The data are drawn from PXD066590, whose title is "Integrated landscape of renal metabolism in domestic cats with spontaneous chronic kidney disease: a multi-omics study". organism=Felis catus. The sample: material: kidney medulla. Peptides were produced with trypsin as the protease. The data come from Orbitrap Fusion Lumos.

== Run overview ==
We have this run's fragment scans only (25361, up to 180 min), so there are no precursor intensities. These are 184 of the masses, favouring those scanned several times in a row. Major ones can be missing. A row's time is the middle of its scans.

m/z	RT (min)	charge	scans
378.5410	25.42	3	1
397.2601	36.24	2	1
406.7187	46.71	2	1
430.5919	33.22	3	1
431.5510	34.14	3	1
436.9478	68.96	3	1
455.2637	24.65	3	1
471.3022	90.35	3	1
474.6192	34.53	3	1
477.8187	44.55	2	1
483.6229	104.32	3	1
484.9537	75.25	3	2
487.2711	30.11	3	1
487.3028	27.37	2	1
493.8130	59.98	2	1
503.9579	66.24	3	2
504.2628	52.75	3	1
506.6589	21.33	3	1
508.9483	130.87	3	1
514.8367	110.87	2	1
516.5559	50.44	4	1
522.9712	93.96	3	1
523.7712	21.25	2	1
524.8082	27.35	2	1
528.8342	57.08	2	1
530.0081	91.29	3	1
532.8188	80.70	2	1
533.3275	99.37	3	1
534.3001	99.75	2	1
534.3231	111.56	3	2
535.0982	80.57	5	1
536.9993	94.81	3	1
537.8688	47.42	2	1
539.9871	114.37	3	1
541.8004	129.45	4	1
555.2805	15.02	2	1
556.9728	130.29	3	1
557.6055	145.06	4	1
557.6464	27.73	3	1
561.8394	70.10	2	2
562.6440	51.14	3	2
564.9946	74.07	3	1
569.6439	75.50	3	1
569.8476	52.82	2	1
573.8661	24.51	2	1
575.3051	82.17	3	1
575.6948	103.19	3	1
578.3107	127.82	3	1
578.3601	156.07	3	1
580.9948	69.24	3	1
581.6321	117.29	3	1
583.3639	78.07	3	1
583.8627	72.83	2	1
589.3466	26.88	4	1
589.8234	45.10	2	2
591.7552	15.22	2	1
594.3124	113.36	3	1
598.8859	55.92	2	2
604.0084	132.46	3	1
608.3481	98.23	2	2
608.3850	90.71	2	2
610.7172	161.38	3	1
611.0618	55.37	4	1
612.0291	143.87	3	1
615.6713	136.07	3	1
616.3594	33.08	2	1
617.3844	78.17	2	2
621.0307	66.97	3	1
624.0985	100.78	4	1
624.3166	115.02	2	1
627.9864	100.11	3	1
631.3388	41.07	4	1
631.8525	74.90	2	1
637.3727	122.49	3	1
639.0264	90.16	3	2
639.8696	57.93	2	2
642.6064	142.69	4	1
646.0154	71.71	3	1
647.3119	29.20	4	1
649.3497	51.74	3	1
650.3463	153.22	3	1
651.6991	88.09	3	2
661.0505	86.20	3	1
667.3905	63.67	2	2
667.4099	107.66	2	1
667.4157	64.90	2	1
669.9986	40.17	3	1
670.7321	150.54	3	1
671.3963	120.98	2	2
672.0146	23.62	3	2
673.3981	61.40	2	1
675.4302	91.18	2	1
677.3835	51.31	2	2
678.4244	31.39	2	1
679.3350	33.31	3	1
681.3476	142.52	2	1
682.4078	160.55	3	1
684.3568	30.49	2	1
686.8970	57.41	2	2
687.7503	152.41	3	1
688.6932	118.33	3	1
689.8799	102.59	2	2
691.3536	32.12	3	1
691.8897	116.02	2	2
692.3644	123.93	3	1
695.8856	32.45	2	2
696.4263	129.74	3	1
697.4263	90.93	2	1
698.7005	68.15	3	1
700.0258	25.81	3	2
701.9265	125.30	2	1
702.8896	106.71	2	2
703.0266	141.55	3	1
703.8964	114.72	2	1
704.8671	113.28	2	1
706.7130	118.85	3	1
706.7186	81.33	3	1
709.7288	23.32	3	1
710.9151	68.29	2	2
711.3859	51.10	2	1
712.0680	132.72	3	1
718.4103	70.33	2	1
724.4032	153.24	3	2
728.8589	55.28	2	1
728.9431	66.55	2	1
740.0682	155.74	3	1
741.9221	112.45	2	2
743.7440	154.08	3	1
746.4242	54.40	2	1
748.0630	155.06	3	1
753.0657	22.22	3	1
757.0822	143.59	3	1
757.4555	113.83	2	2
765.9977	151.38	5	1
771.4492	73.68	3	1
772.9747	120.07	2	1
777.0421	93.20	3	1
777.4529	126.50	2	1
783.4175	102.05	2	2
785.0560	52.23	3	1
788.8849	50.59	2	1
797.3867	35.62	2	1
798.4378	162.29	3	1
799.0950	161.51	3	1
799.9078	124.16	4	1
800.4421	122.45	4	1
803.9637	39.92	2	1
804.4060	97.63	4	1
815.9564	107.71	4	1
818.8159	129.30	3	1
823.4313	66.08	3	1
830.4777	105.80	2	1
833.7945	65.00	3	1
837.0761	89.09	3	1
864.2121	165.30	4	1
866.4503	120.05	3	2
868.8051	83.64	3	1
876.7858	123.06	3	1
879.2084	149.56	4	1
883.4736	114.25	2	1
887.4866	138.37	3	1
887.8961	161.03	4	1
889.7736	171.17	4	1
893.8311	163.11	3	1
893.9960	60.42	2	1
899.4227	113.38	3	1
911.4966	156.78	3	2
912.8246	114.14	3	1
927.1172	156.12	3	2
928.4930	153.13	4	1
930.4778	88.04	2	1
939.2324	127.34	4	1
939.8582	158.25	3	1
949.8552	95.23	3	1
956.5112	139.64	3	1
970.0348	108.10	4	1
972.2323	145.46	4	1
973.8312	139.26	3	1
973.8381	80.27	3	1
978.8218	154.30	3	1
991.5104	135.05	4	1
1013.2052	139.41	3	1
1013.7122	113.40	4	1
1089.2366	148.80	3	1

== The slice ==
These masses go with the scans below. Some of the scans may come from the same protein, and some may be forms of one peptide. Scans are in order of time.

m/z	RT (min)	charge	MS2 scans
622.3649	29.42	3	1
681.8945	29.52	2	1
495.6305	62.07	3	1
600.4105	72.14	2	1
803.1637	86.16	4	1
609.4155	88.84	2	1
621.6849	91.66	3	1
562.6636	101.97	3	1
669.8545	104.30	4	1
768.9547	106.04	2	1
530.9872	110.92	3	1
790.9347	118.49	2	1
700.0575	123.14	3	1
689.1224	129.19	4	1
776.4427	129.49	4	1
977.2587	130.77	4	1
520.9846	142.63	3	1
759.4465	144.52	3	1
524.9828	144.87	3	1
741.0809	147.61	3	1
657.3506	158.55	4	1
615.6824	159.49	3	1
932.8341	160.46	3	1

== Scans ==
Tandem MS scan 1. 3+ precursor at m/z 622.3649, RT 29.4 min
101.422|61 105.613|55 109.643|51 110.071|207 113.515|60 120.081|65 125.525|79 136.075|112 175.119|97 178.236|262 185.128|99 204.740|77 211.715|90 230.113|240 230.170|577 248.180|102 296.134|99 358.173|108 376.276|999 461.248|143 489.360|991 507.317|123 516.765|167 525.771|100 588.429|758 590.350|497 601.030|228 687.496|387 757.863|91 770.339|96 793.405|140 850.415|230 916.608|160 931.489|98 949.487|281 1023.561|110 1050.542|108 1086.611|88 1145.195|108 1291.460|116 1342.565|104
Assignments: 376.276: y1 +K(+229.16), 489.360: y2 +L, 588.429: y3 +V, 687.496: y4 +V, 916.608: y6 +TQ, 185.128: b2 +IA, 793.405: b8, 850.415: b9 +G, 949.487: b10 +V, 1050.542: b11 +T, 525.771: b11++, 931.489: b10-H2O, 516.765: b11-H2O++, 230.113: int. TQ, 296.134: int. TGH, 110.071: imm(H), 230.170: tag ion
Sequence: IATGHGQQGVTQVVLK(+229.16)
P(correct): 99%

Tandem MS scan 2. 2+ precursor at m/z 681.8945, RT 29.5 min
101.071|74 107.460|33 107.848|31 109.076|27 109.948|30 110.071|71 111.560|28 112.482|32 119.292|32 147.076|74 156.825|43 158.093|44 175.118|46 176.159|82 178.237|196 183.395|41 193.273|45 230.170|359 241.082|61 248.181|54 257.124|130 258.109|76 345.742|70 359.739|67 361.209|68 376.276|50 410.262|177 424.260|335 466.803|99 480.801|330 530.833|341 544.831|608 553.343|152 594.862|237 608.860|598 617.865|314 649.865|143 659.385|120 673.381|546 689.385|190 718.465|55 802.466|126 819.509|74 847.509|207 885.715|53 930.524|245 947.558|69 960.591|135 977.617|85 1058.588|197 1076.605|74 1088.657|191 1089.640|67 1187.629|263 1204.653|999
Assignments: 147.076: y1 +Q, 361.209: b1 +(+229.16)-M, 718.465: b2 +K(+229.16), 847.509: b3 +E, 960.591: b4 +L, 480.801: b4++, 1088.657: b5 +Q, 544.831: b5++, 608.860: b6++ +Q, 257.124: y2-H2O, 258.109: y2-NH3, 819.509: a3, 673.381: p-NH3++, 101.071: imm(Q), 230.170: tag ion
Sequence: (+229.16)-MK(+229.16)ELQQQ
P(correct): 99%

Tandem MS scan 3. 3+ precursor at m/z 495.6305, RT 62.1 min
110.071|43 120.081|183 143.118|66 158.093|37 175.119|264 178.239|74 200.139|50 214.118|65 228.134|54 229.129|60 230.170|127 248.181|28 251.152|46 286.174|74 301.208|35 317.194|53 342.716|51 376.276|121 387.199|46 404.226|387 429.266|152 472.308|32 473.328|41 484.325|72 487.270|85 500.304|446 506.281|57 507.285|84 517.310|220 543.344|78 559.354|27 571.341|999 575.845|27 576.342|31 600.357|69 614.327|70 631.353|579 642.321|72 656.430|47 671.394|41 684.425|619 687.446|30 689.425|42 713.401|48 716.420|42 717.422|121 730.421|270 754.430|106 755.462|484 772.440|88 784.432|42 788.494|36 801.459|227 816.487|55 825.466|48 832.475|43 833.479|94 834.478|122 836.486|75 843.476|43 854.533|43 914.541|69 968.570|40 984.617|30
Assignments: 175.119: y1 +R, 317.194: y3 +AA, 404.226: y4 +S, 517.310: y5 +I, 631.353: y6 +N, 730.421: y7 +V, 801.459: y8 +A, 914.541: y9 +L, 301.208: b1 +(+229.16)-A, 429.266: b2 +Q, 500.304: b3 +A, 571.341: b4 +A, 684.425: b5 +L, 755.462: b6 +A, 854.533: b7 +V, 968.570: b8 +N, 158.093: y1-NH3, 229.129: y2-NH3, 387.199: y4-NH3, 614.327: y6-NH3, 713.401: y7-NH3, 784.432: y8-NH3, 472.308: a3, 543.344: a4, 656.430: a5, 200.139: int. NI-CO, 214.118: int. VN, 228.134: int. NI, 230.170: tag ion
Sequence: (+229.16)-AQAALAVNISAAR
P(correct): 99%

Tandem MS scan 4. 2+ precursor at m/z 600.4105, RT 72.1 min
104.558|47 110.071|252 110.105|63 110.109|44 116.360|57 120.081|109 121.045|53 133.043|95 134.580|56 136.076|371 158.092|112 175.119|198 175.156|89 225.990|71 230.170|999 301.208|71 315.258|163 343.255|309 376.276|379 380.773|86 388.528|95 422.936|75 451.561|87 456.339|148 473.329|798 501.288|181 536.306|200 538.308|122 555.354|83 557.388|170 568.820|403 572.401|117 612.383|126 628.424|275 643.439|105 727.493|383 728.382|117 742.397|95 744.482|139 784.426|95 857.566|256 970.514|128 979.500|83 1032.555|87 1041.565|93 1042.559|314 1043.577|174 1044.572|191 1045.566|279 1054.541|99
Assignments: 376.276: y1 +K(+229.16), 473.329: y2 +P, 572.401: y3 +V, 643.439: y4 +A, 744.482: y5 +T, 857.566: y6 +I, 343.255: b1 +(+229.16)-I, 456.339: b2 +I, 557.388: b3 +T, 628.424: b4 +A, 727.493: b5 +V, 315.258: a1, 230.170: tag ion
Sequence: (+229.16)-IITAVPK(+229.16)
P(correct): 99%

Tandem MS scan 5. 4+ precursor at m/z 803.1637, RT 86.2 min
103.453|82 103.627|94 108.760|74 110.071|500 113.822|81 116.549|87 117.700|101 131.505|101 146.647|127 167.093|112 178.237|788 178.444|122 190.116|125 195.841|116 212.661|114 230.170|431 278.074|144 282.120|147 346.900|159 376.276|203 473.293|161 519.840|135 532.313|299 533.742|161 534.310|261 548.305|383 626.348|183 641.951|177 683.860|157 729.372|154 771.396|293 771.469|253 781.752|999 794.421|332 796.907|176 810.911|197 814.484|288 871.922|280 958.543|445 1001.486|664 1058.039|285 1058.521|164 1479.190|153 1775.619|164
Assignments: 626.348: y9++, 683.860: y10++ +D, 871.922: y14++, 1001.486: y17++ +STA, 1058.039: y18++ +L, 473.293: b3 +(+229.16)-GSV, 814.484: b6 +ILD, 958.543: b8 +SG, 548.305: b9++ +H, 282.120: int. SGH, 110.071: imm(H), 230.170: tag ion
Sequence: (+229.16)-GSVILDSGHLSTASSSDDLK(+229.16)GEEGSFR
P(correct): 90%

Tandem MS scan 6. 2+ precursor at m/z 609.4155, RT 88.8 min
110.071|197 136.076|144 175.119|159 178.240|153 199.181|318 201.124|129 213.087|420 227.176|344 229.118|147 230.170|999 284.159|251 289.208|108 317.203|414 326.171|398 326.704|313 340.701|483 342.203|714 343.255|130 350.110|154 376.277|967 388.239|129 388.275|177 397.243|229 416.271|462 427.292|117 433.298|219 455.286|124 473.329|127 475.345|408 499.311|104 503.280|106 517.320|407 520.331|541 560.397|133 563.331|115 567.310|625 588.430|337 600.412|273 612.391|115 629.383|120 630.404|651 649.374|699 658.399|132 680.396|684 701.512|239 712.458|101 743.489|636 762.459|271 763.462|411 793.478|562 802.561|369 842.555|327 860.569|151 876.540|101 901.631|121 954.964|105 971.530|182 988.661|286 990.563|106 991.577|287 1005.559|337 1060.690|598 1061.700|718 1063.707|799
Assignments: 376.277: y1 +K(+229.16), 475.345: y2 +V, 588.430: y3 +L, 701.512: y4 +L, 802.561: y5 +T, 901.631: y6 +V, 317.203: b1 +(+229.16)-S, 416.271: b2 +V, 517.320: b3 +T, 630.404: b4 +L, 743.489: b5 +L, 842.555: b6 +V, 499.311: b3-H2O, 612.391: b4-H2O, 289.208: a1, 388.275: a2, 600.412: p-H2O++, 427.292: int. VTLL, 230.170: tag ion
Sequence: (+229.16)-SVTLLVK(+229.16)
P(correct): 99%

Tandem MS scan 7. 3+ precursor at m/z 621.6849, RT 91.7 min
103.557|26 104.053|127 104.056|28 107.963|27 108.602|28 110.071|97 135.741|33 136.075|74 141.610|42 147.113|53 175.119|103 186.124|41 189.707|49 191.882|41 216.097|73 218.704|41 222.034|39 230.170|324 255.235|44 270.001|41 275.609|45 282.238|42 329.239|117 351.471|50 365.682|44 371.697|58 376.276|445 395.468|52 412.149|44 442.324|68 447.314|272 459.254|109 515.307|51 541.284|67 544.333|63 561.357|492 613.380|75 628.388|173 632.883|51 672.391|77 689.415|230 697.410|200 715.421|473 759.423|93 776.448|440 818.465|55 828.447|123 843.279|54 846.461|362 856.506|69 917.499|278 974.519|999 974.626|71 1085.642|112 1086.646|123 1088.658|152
Assignments: 376.276: y1 +K(+229.16), 447.314: y2 +A, 561.357: y3 +N, 689.415: y4 +Q, 776.448: y5 +S, 329.239: b1 +(+229.16)-V, 442.324: b2 +L, 628.388: b4 +GE, 715.421: b5 +S, 846.461: b6 +M, 917.499: b7 +A, 974.519: b8 +G, 544.333: y3-NH3, 672.391: y4-NH3, 759.423: y5-NH3, 697.410: b5-H2O, 828.447: b6-H2O, 818.465: a6, 216.097: int. SQ, 104.053: imm(M), 230.170: tag ion
Sequence: (+229.16)-VLGESMAGISQNAK(+229.16)
P(correct): 99%

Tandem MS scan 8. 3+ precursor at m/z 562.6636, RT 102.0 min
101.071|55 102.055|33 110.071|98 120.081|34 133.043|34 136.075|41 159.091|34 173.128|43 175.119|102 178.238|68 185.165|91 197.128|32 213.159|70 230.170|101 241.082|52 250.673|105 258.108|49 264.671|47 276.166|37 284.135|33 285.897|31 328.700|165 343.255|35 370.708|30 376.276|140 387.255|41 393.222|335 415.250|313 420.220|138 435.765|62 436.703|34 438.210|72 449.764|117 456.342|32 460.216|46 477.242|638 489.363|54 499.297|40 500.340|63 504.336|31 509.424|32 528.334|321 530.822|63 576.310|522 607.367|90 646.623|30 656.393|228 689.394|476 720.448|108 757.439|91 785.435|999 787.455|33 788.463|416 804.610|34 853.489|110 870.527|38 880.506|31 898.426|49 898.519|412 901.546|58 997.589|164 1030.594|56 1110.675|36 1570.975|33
Assignments: 175.119: y1 +R, 276.166: y2 +T, 420.220: y4 +GS, 477.242: y5 +G, 576.310: y6 +V, 689.394: y7 +L, 788.463: y8 +V, 901.546: y9 +I, 1030.594: y10 +E, 415.250: b2 +(+229.16)-GQ, 528.334: b3 +I, 656.393: b4 +Q, 785.435: b5 +E, 898.519: b6 +I, 997.589: b7 +V, 1110.675: b8 +L, 460.216: y5-NH3, 880.506: b6-H2O, 387.255: a2, 500.340: a3, 757.439: a5, 870.527: a6, 185.165: int. IV-CO, 213.159: int. IV, 258.108: int. QE, 101.071: imm(Q), 102.055: imm(E), 230.170: tag ion
Sequence: (+229.16)-GQIQEIVLVGGSTR
P(correct): 99%

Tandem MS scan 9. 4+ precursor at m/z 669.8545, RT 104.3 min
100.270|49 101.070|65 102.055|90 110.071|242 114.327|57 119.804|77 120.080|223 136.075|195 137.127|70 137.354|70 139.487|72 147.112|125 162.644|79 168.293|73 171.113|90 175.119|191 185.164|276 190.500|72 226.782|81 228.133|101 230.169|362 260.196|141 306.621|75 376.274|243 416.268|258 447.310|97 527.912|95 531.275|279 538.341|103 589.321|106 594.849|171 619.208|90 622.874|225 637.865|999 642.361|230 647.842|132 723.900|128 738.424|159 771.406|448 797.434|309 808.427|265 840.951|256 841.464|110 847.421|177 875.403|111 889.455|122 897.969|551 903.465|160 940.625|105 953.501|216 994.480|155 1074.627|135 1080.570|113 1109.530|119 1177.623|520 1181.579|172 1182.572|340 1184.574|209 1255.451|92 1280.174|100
Assignments: 175.119: y1 +R, 538.341: y4 +LHI, 738.424: y6 +AE, 1080.570: y9 +DVQ, 1177.623: y10 +P, 589.321: y10++, 531.275: y13+++ +YNH, 903.465: y15++ +TI, 416.268: b2 +(+229.16)-VS, 642.361: b4 +PE, 771.406: b5 +E, 953.501: b7-H2O, 847.421: b13-NH3++, 101.070: imm(Q), 102.055: imm(E), 110.071: imm(H), 136.075: imm(Y), 230.169: tag ion
Sequence: (+229.16)-VSPEEVTIYNHPDVQAELHIR with an M+1 precursor
P(correct): 99%

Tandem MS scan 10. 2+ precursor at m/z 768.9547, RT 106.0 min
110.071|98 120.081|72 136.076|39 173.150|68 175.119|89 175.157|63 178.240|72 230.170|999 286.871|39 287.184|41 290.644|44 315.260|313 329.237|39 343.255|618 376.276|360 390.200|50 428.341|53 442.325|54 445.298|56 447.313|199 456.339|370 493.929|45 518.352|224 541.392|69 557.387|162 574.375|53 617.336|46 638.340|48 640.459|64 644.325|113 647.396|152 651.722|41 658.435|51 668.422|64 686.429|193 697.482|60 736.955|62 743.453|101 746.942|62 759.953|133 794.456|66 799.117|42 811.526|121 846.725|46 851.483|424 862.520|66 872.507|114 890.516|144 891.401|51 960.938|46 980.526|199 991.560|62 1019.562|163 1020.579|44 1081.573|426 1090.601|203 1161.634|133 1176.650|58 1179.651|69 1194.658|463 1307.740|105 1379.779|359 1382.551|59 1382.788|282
Assignments: 376.276: y1 +K(+229.16), 447.313: y2 +A, 518.352: y3 +A, 647.396: y4 +E, 794.456: y5 +F, 851.483: y6 +G, 980.526: y7 +E, 1081.573: y8 +T, 1194.658: y9 +I, 343.255: b1 +(+229.16)-I, 456.339: b2 +I, 557.387: b3 +T, 686.429: b4 +E, 743.453: b5 +G, 890.516: b6 +F, 1019.562: b7 +E, 1090.601: b8 +A, 1161.634: b9 +A, 1176.650: y9-H2O, 668.422: b4-H2O, 872.507: b6-H2O, 315.260: a1, 428.341: a2, 658.435: a4, 862.520: a6, 991.560: a7, 759.953: p-H2O++, 120.081: imm(F), 230.170: tag ion
Sequence: (+229.16)-IITEGFEAAK(+229.16)
P(correct): 99%

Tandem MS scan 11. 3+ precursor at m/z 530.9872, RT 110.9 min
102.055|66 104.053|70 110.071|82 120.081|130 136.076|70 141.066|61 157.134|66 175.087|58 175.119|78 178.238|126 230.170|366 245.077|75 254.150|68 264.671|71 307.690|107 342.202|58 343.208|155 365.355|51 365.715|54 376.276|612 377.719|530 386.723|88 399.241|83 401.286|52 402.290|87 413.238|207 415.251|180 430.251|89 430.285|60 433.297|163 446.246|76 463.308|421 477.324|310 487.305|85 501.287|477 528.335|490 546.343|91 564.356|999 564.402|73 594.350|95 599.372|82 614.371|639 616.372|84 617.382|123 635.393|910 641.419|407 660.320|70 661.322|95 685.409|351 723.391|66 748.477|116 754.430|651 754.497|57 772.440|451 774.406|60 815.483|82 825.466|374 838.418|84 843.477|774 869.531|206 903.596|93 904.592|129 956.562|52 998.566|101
Assignments: 376.276: y1 +K(+229.16), 477.324: y2 +T, 564.356: y3 +S, 635.393: y4 +A, 748.477: y5 +I, 430.251: b2 +(+229.16)-AE, 501.287: b3 +A, 614.371: b4 +L, 685.409: b5 +A, 772.440: b6 +S, 843.477: b7 +A, 956.562: b8 +I, 546.343: y3-H2O, 617.382: y4-H2O, 754.430: b6-H2O, 825.466: b7-H2O, 815.483: a7, 102.055: imm(E), 230.170: tag ion
Sequence: (+229.16)-AEALASAIASTK(+229.16)
P(correct): 99%

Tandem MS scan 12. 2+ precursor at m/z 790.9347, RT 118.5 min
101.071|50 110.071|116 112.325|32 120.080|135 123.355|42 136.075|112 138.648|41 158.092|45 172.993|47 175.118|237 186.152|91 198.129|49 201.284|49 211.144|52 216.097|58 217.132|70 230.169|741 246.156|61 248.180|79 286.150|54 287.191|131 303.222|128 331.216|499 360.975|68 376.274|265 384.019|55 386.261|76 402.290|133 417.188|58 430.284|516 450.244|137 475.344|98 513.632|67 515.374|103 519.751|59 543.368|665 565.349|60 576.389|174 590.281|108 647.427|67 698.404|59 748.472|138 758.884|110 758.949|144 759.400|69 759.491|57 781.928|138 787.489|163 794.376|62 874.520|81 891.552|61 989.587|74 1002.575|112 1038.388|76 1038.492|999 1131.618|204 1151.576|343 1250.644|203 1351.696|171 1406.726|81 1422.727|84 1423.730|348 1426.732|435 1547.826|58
Assignments: 175.118: y1 +R, 450.244: y3 +FQ, 794.376: y6 +SQE, 1038.492: y8 +PF, 519.751: y8++, 1151.576: y9 +L, 1250.644: y10 +V, 331.216: b1 +(+229.16)-T, 430.284: b2 +V, 543.368: b3 +L, 787.489: b5 +PF, 874.520: b6 +S, 1002.575: b7 +Q, 1131.618: b8 +E, 158.092: y1-NH3, 286.150: y2-NH3, 303.222: a1, 402.290: a2, 515.374: a3, 759.491: a5, 781.928: p-H2O++, 211.144: int. LP, 216.097: int. SQ, 101.071: imm(Q), 120.080: imm(F), 230.169: tag ion
Sequence: (+229.16)-TVLPFSQEFQR
P(correct): 99%

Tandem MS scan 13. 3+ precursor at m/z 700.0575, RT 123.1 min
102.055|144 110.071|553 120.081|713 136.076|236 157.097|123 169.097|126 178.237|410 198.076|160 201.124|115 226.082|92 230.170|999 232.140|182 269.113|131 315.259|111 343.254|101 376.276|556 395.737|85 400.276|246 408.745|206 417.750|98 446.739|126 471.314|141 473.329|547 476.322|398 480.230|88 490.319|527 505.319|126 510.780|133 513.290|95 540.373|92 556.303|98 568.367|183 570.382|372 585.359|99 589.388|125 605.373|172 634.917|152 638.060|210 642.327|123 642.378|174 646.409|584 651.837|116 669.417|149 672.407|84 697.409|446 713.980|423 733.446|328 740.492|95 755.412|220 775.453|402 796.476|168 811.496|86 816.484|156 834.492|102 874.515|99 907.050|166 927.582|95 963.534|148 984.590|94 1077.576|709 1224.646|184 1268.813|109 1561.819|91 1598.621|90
Assignments: 376.276: y1 +K(+229.16), 490.319: y2 +N, 589.388: y3 +V, 646.409: y4 +G, 775.453: y5 +E, 874.515: y6 +V, 343.254: b1 +(+229.16)-L, 400.276: b2 +G, 471.314: b3 +A, 570.382: b4 +V, 733.446: b5 +Y, 834.492: b6 +T, 963.534: b7 +E, 1077.576: b9 +GG, 1224.646: b10 +F, 816.484: b6-H2O, 315.259: a1, 157.097: int. GV, 102.055: imm(E), 120.081: imm(F), 136.076: imm(Y), 230.170: tag ion
Sequence: (+229.16)-LGAVYTEGGFVEGVNK(+229.16)
P(correct): 99%

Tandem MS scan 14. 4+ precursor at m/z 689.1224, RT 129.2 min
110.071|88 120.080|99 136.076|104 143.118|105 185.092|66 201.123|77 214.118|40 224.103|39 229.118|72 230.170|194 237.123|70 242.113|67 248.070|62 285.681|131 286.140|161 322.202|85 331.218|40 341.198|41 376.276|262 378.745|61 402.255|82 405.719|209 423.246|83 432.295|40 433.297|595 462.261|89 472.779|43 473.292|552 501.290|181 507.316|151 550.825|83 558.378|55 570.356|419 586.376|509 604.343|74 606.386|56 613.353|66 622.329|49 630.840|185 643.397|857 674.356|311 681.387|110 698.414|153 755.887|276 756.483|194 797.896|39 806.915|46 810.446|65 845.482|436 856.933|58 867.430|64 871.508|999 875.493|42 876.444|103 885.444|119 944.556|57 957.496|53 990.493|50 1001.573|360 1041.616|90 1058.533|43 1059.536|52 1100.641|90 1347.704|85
Assignments: 376.276: y1 +K(+229.16), 433.297: y2 +G, 570.356: y3 +H, 285.681: y3++, 698.414: y4 +Q, 845.482: y5 +F, 423.246: y5++, 944.556: y6 +V, 472.779: y6++, 1001.573: y7 +G, 501.290: y7++, 1100.641: y8 +V, 550.825: y8++, 630.840: y9++ +C(+57.02), 1347.704: y10 +S, 674.356: y10++, 755.887: y11++ +Y, 856.933: y13++ +TT, 885.444: y14++ +G, 331.218: b1 +(+229.16)-T, 402.255: b2 +A, 473.292: b3 +A, 586.376: b4 +I, 643.397: b5 +G, 756.483: b6 +I, 871.508: b7 +D, 1041.616: b9 +LG, 681.387: y4-NH3, 341.198: y4-NH3++, 622.329: y9-NH3++, 797.896: y12-NH3++, 876.444: y14-H2O++, 990.493: y16-H2O++, 558.378: a4, 201.123: int. ID-CO, 229.118: int. ID, 248.070: int. SC(+57.02), 286.140: int. GID, 110.071: imm(H), 120.080: imm(F), 136.076: imm(Y), 230.170: tag ion
Sequence: (+229.16)-TAAIGIDLGTTYSC(+57.02)VGVFQHGK(+229.16)
P(correct): 99%

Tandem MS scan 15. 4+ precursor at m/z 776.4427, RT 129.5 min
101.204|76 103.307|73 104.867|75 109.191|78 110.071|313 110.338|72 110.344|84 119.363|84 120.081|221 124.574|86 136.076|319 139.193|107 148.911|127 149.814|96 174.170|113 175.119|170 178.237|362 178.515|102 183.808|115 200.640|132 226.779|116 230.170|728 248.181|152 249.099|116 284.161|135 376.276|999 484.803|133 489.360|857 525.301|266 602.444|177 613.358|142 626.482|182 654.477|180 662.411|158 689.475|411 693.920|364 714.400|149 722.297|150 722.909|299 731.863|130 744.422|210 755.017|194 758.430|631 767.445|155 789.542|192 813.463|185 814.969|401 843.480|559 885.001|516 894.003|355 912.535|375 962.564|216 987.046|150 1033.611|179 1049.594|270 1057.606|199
Assignments: 376.276: y1 +K(+229.16), 489.360: y2 +L, 602.444: y3 +L, 689.475: y4 +S, 962.564: y7 +GSE, 1033.611: y8 +A, 714.400: b5, 813.463: b6 +V, 912.535: b7 +V, 1049.594: b8 +H, 525.301: b8++, 722.909: b12++, 758.430: b13++ +A, 814.969: b14++ +L, 843.480: b15++ +G, 894.003: b16++ +T, 885.001: b16-H2O++, 284.161: int. PSV, 110.071: imm(H), 230.170: tag ion
Sequence: (+229.16)-EVANAVVHPLGQALGTPSVAGSESLLK(+229.16)
P(correct): 99%

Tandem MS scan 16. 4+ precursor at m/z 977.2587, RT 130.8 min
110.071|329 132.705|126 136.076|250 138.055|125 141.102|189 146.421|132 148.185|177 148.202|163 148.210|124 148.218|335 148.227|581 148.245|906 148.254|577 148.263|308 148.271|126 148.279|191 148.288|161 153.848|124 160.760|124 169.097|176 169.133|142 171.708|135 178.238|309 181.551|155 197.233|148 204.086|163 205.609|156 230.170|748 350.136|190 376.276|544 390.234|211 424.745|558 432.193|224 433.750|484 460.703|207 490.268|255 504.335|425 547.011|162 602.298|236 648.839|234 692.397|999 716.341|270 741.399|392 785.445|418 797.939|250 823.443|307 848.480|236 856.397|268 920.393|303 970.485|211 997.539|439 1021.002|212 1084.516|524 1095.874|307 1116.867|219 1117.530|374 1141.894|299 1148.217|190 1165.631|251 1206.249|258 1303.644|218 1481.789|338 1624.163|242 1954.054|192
Assignments: 376.276: y1 +K(+229.16), 785.445: y5, 1481.789: y12, 741.399: y12++, 797.939: y13++ +L, 390.234: b5++, 433.750: b6++ +S, 997.539: b7 +M, 1165.631: b9 +PA, 648.839: y10-NH3++, 848.480: b6-H2O, 424.745: b6-H2O++, 490.268: b7-H2O++, 350.136: int. SFD, 110.071: imm(H), 230.170: tag ion
Sequence: (+229.16)-IHGLESMPALPSSGEAGVSFDLPAQADTLHSANK(+229.16)
P(correct): 60%

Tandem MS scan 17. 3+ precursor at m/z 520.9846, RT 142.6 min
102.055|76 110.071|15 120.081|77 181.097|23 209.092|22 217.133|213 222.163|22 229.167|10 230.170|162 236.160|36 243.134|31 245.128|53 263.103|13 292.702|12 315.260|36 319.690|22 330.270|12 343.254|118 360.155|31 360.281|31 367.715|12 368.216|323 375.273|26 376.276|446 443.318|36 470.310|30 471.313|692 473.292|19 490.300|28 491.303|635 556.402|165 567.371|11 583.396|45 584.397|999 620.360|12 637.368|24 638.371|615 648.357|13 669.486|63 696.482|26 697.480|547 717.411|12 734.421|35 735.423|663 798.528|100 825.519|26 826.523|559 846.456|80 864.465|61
Assignments: 376.276: y1 +K(+229.16), 491.303: y2 +D, 638.371: y3 +F, 319.690: y3++, 735.423: y4 +P, 368.216: y4++, 864.465: y5 +E, 343.254: b1 +(+229.16)-L, 471.313: b2 +Q, 584.397: b3 +L, 697.480: b4 +L, 826.523: b5 +E, 473.292: y2-H2O, 620.360: y3-H2O, 717.411: y4-H2O, 846.456: y5-H2O, 567.371: b3-NH3, 315.260: a1, 443.318: a2, 556.402: a3, 669.486: a4, 798.528: a5, 217.133: int. PF-CO, 243.134: int. LE, 245.128: int. PF, 263.103: int. FD, 360.155: int. PFD, 102.055: imm(E), 120.081: imm(F), 230.170: tag ion
Sequence: (+229.16)-LQLLEPFDK(+229.16)
P(correct): 99%

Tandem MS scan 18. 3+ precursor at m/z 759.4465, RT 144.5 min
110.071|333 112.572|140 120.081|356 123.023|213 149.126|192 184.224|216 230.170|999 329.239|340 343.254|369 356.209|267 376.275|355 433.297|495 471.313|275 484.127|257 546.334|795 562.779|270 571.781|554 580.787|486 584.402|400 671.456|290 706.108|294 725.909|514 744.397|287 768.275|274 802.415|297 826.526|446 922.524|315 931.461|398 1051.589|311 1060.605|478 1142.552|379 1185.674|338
Compared with scan 17, this peptide measures about 715.39 Da heavier. Shared peaks include that scan's b1, b2, b3, b5 and y1. Moved by the same mass, divided by the ion's charge: scan 17's y4++ to 725.909 (y8++ here).
Assignments: 376.275: y1 +K(+229.16), 433.297: y2 +G, 546.334: y5++ +K(+229.16)WD, 725.909: y8++ +PFD, 343.254: b1 +(+229.16)-L, 471.313: b2 +Q, 584.402: b3 +L, 826.526: b5 +LE, 1185.674: b8 +PFD, 922.524: b11++ +K(+229.16)WD, 120.081: imm(F), 230.170: tag ion
Sequence: (+229.16)-LQLLEPFDK(+229.16)WDGK(+229.16)
P(correct): 99%

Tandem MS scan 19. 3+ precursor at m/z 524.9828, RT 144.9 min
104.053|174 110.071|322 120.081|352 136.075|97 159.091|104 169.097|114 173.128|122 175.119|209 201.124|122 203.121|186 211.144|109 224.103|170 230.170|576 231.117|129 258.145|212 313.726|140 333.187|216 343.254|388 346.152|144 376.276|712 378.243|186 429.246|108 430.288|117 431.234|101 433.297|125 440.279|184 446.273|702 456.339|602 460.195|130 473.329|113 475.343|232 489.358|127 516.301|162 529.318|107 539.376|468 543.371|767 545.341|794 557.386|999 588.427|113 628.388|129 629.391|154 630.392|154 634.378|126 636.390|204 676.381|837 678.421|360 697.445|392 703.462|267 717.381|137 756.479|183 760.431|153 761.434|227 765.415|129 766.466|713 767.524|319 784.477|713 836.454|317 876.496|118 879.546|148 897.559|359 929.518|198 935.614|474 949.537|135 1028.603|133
Assignments: 175.119: y1 +R, 333.187: y3 +SA, 446.273: y4 +L, 545.341: y5 +V, 676.381: y6 +M, 876.496: y8 +SL, 343.254: b1 +(+229.16)-L, 456.339: b2 +L, 543.371: b3 +S, 697.445: b5 +PG, 784.477: b6 +S, 897.559: b7 +L, 1028.603: b8 +M, 429.246: y4-NH3, 766.466: b6-H2O, 879.546: b7-H2O, 756.479: a6, 173.128: int. LS-CO, 201.124: int. LS, 203.121: int. MV-CO, 231.117: int. MV, 258.145: int. GSL, 431.234: int. SLMV, 104.053: imm(M), 230.170: tag ion
Sequence: (+229.16)-LLSPGSLMVLSAR
P(correct): 99%

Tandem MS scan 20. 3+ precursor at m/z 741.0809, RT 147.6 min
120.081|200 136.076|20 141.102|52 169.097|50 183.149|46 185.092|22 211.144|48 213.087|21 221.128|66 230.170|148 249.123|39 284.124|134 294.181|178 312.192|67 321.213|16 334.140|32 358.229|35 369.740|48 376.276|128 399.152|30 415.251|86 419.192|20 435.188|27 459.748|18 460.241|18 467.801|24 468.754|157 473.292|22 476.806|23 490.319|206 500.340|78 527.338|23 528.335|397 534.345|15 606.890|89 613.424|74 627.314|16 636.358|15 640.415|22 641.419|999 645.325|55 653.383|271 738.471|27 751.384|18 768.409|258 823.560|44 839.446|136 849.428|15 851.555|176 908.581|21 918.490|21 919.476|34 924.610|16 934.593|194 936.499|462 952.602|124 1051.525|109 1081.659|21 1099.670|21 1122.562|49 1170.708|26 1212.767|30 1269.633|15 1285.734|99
Assignments: 376.276: y1 +K(+229.16), 490.319: y2 +N, 653.383: y3 +Y, 768.409: y4 +D, 839.446: y5 +A, 936.499: y6 +P, 468.754: y6++, 1051.525: y7 +D, 1122.562: y8 +A, 1269.633: y9 +F, 358.229: b1 +(+229.16)-Q, 415.251: b2 +G, 528.335: b3 +L, 641.419: b4 +L, 738.471: b5 +P, 851.555: b6 +L, 952.602: b7 +T, 1099.670: b8 +F, 1170.708: b9 +A, 1285.734: b10 +D, 473.292: y2-NH3, 636.358: y3-NH3, 751.384: y4-NH3, 918.490: y6-H2O, 919.476: y6-NH3, 459.748: y6-H2O++, 460.241: y6-NH3++, 934.593: b7-H2O, 1081.659: b8-H2O, 500.340: a3, 613.424: a4, 823.560: a6, 924.610: a7, 141.102: int. PA-CO, 169.097: int. PA, 183.149: int. LP-CO, 185.092: int. DP-CO, 211.144: int. LP, 213.087: int. DP, 221.128: int. TF-CO, 249.123: int. TF, 284.124: int. ADP, 294.181: int. PLT-H2O, 312.192: int. PLT, 334.140: int. FAD, 399.152: int. DPAD, 435.188: int. TFAD, 645.325: int. PLTFAD, 120.081: imm(F), 136.076: imm(Y), 230.170: tag ion
Sequence: (+229.16)-QGLLPLTFADPADYNK(+229.16)
P(correct): 99%

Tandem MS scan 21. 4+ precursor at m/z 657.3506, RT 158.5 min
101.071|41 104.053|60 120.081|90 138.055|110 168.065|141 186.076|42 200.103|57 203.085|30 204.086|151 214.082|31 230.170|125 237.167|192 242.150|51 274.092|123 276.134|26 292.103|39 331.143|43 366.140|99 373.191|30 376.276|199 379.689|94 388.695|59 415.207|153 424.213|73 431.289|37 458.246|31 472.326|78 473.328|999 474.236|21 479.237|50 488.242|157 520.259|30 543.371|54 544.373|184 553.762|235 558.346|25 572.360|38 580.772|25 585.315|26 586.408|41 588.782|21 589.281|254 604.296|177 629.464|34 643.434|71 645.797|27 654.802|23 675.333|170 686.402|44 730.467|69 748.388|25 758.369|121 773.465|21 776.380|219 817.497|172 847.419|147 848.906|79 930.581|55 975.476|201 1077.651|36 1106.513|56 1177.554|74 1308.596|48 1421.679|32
Assignments: 376.276: y1 +K(+229.16), 473.328: y2 +P, 237.167: y2++, 586.408: y3 +L, 643.434: y4 +G, 730.467: y5 +S, 817.497: y6 +S, 930.581: y7 +I, 1077.651: y8 +F, 604.296: b3 +(+229.16)-MQD, 675.333: b4 +A, 776.380: b5 +T, 847.419: b6 +A, 975.476: b7 +Q, 1106.513: b8 +M, 1177.554: b9 +A, 1308.596: b10 +M, 1421.679: b11 +L, 758.369: b5-H2O, 748.388: a5, 200.103: int. AQ, 203.085: int. MA, 242.150: int. LQ, 276.134: int. QF, 331.143: int. AQM, 373.191: int. MLQ, 520.259: int. MLQF, 101.071: imm(Q), 104.053: imm(M), 120.081: imm(F), 230.170: tag ion
Sequence: (+229.16)-MQDATAQMAMLQFISSGLPK(+229.16)
P(correct): 99%

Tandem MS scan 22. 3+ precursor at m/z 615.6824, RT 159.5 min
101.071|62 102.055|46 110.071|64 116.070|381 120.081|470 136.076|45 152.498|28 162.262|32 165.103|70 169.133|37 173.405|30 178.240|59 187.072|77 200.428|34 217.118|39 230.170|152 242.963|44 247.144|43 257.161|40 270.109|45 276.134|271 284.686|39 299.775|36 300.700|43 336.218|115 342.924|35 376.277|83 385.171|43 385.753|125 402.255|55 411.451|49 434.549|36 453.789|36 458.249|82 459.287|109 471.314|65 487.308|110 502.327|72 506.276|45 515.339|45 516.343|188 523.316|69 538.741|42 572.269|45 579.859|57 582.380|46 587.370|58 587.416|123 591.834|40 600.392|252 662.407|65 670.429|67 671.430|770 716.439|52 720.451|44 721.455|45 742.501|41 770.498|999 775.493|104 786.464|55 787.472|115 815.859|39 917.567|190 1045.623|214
Assignments: 116.070: y1 +P, 217.118: y2 +T, 487.308: b3 +(+229.16)-AVS, 600.392: b4 +L, 671.430: b5 +A, 770.498: b6 +V, 917.567: b7 +F, 1045.623: b8 +Q, 385.171: y4-H2O, 582.380: b4-H2O, 742.501: a6, 187.072: int. GE, 247.144: int. VF, 276.134: int. FQ, 101.071: imm(Q), 102.055: imm(E), 120.081: imm(F), 230.170: tag ion
Sequence: (+229.16)-AVSLAVFQLAGGVGETP
P(correct): 99%

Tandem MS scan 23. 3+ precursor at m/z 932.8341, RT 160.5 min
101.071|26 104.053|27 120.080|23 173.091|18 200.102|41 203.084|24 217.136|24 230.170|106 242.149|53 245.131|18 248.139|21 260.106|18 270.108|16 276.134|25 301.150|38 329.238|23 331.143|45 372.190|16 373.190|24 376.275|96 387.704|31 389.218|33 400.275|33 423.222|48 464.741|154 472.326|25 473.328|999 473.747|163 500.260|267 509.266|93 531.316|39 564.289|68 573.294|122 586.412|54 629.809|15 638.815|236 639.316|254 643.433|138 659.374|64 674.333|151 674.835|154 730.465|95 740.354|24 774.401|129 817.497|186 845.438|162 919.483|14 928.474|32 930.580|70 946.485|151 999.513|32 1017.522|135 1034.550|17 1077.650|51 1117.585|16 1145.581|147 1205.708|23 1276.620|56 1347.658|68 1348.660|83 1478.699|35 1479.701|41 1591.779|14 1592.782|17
Compared with scan 21, the neutral mass is about 170.11 Da heavier. Recurring here: that scan's y1, y2, y3, y4, y5, y6, y7 and y8. Shifted by that mass: that scan's b3 to 774.401 (b5 here), b4 to 845.438 (b6 here), b5 to 946.485 (b7 here), b6 to 1017.522 (b8 here), b7 to 1145.581 (b9 here).
Assignments: 376.275: y1 +K(+229.16), 473.328: y2 +P, 586.412: y3 +L, 643.433: y4 +G, 730.465: y5 +S, 817.497: y6 +S, 930.580: y7 +I, 1077.650: y8 +F, 1205.708: y9 +Q, 329.238: b1 +(+229.16)-V, 400.275: b2 +A, 531.316: b3 +M, 659.374: b4 +Q, 774.401: b5 +D, 845.438: b6 +A, 946.485: b7 +T, 1017.522: b8 +A, 1145.581: b9 +Q, 1276.620: b10 +M, 1347.658: b11 +A, 1478.699: b12 +M, 1591.779: b13 +L, 928.474: b7-H2O, 999.513: b8-H2O, 1117.585: a9, 173.091: int. AT, 200.102: int. AQ, 203.084: int. AM, 217.136: int. ML-CO, 242.149: int. LQ, 245.131: int. ML, 248.139: int. QF-CO, 260.106: int. MQ, 276.134: int. QF, 301.150: int. TAQ, 331.143: int. AMQ, 372.190: int. ATAQ, 373.190: int. MLQ, 389.218: int. LQF, 101.071: imm(Q), 104.053: imm(M), 120.080: imm(F), 230.170: tag ion, 1348.660: b11 isotope, 1479.701: b12 isotope, 1592.782: b13 isotope
Sequence: (+229.16)-VAMQDATAQMAMLQFISSGLPK(+229.16)
P(correct): 99%

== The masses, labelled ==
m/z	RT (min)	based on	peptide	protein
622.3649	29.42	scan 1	IATGHGQQGVTQVVLK(+229.16)	HCFC1
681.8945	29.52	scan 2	(+229.16)-MK(+229.16)ELQQQ	ACO2
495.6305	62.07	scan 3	(+229.16)-AQAALAVNISAAR	CCT6A
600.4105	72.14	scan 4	(+229.16)-IITAVPK(+229.16)	HCFC1
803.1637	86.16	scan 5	(+229.16)-GSVILDSGHLSTASSSDDLK(+229.16)GEEGSFR	MYO18A
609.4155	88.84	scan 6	(+229.16)-SVTLLVK(+229.16)	CCT6A
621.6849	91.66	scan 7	(+229.16)-VLGESMAGISQNAK(+229.16)	TLN2
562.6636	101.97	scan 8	(+229.16)-GQIQEIVLVGGSTR	a variant or close relative of HSPA8
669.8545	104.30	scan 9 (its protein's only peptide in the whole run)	(+229.16)-VSPEEVTIYNHPDVQAELHIR with an M+1 precursor	NUP210 (rests on one peptide)
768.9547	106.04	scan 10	(+229.16)-IITEGFEAAK(+229.16)	CCT6A
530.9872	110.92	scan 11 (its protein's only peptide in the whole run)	(+229.16)-AEALASAIASTK(+229.16)	ARMC1 (rests on one peptide)
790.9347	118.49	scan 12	(+229.16)-TVLPFSQEFQR	CYFIP1
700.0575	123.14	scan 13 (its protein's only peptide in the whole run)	(+229.16)-LGAVYTEGGFVEGVNK(+229.16)	CEL (rests on one peptide)
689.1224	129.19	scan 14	(+229.16)-TAAIGIDLGTTYSC(+57.02)VGVFQHGK(+229.16)	Heat shock protein family A (Hsp70) member 1B (A0ABI7Y0D6)
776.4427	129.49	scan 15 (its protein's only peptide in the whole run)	(+229.16)-EVANAVVHPLGQALGTPSVAGSESLLK(+229.16)	RALGAPB (rests on one peptide)
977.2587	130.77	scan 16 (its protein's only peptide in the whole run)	(+229.16)-IHGLESMPALPSSGEAGVSFDLPAQADTLHSANK(+229.16) (uncertain)	FAM21/CAPZIP domain-containing protein (A0ABI7WTT3), if the peptide is right (rests on one peptide)
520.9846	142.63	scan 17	(+229.16)-LQLLEPFDK(+229.16)	ACO2
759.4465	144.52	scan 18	(+229.16)-LQLLEPFDK(+229.16)WDGK(+229.16)	ACO2
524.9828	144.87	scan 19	(+229.16)-LLSPGSLMVLSAR	SPR
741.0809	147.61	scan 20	(+229.16)-QGLLPLTFADPADYNK(+229.16)	ACO2
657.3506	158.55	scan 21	(+229.16)-MQDATAQMAMLQFISSGLPK(+229.16)	ACO2
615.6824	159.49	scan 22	(+229.16)-AVSLAVFQLAGGVGETP	PGM3
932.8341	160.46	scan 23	(+229.16)-VAMQDATAQMAMLQFISSGLPK(+229.16)	ACO2

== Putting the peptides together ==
- Scans 1 and 4: 2 peptides of Fibronectin type-III domain-containing protein (HCFC1, A0ABI7VWJ8). These scans cover residues 814-836 of its 2039 residues.
- Scans 2, 17, 18, 20, 21 and 23: 6 peptides of Aconitate hydratase, mitochondrial (ACO2, A0ABI8ADN6). These scans cover residues 103-124, 572-584, 709-724 and 782-788 of its 788 residues.
- Scans 3, 6 and 10: 3 peptides of Chaperonin containing TCP1 subunit 6A (CCT6A, A0ABI7XM07). These scans cover residues 16-28, 118-127 and 371-377 of its 531 residues.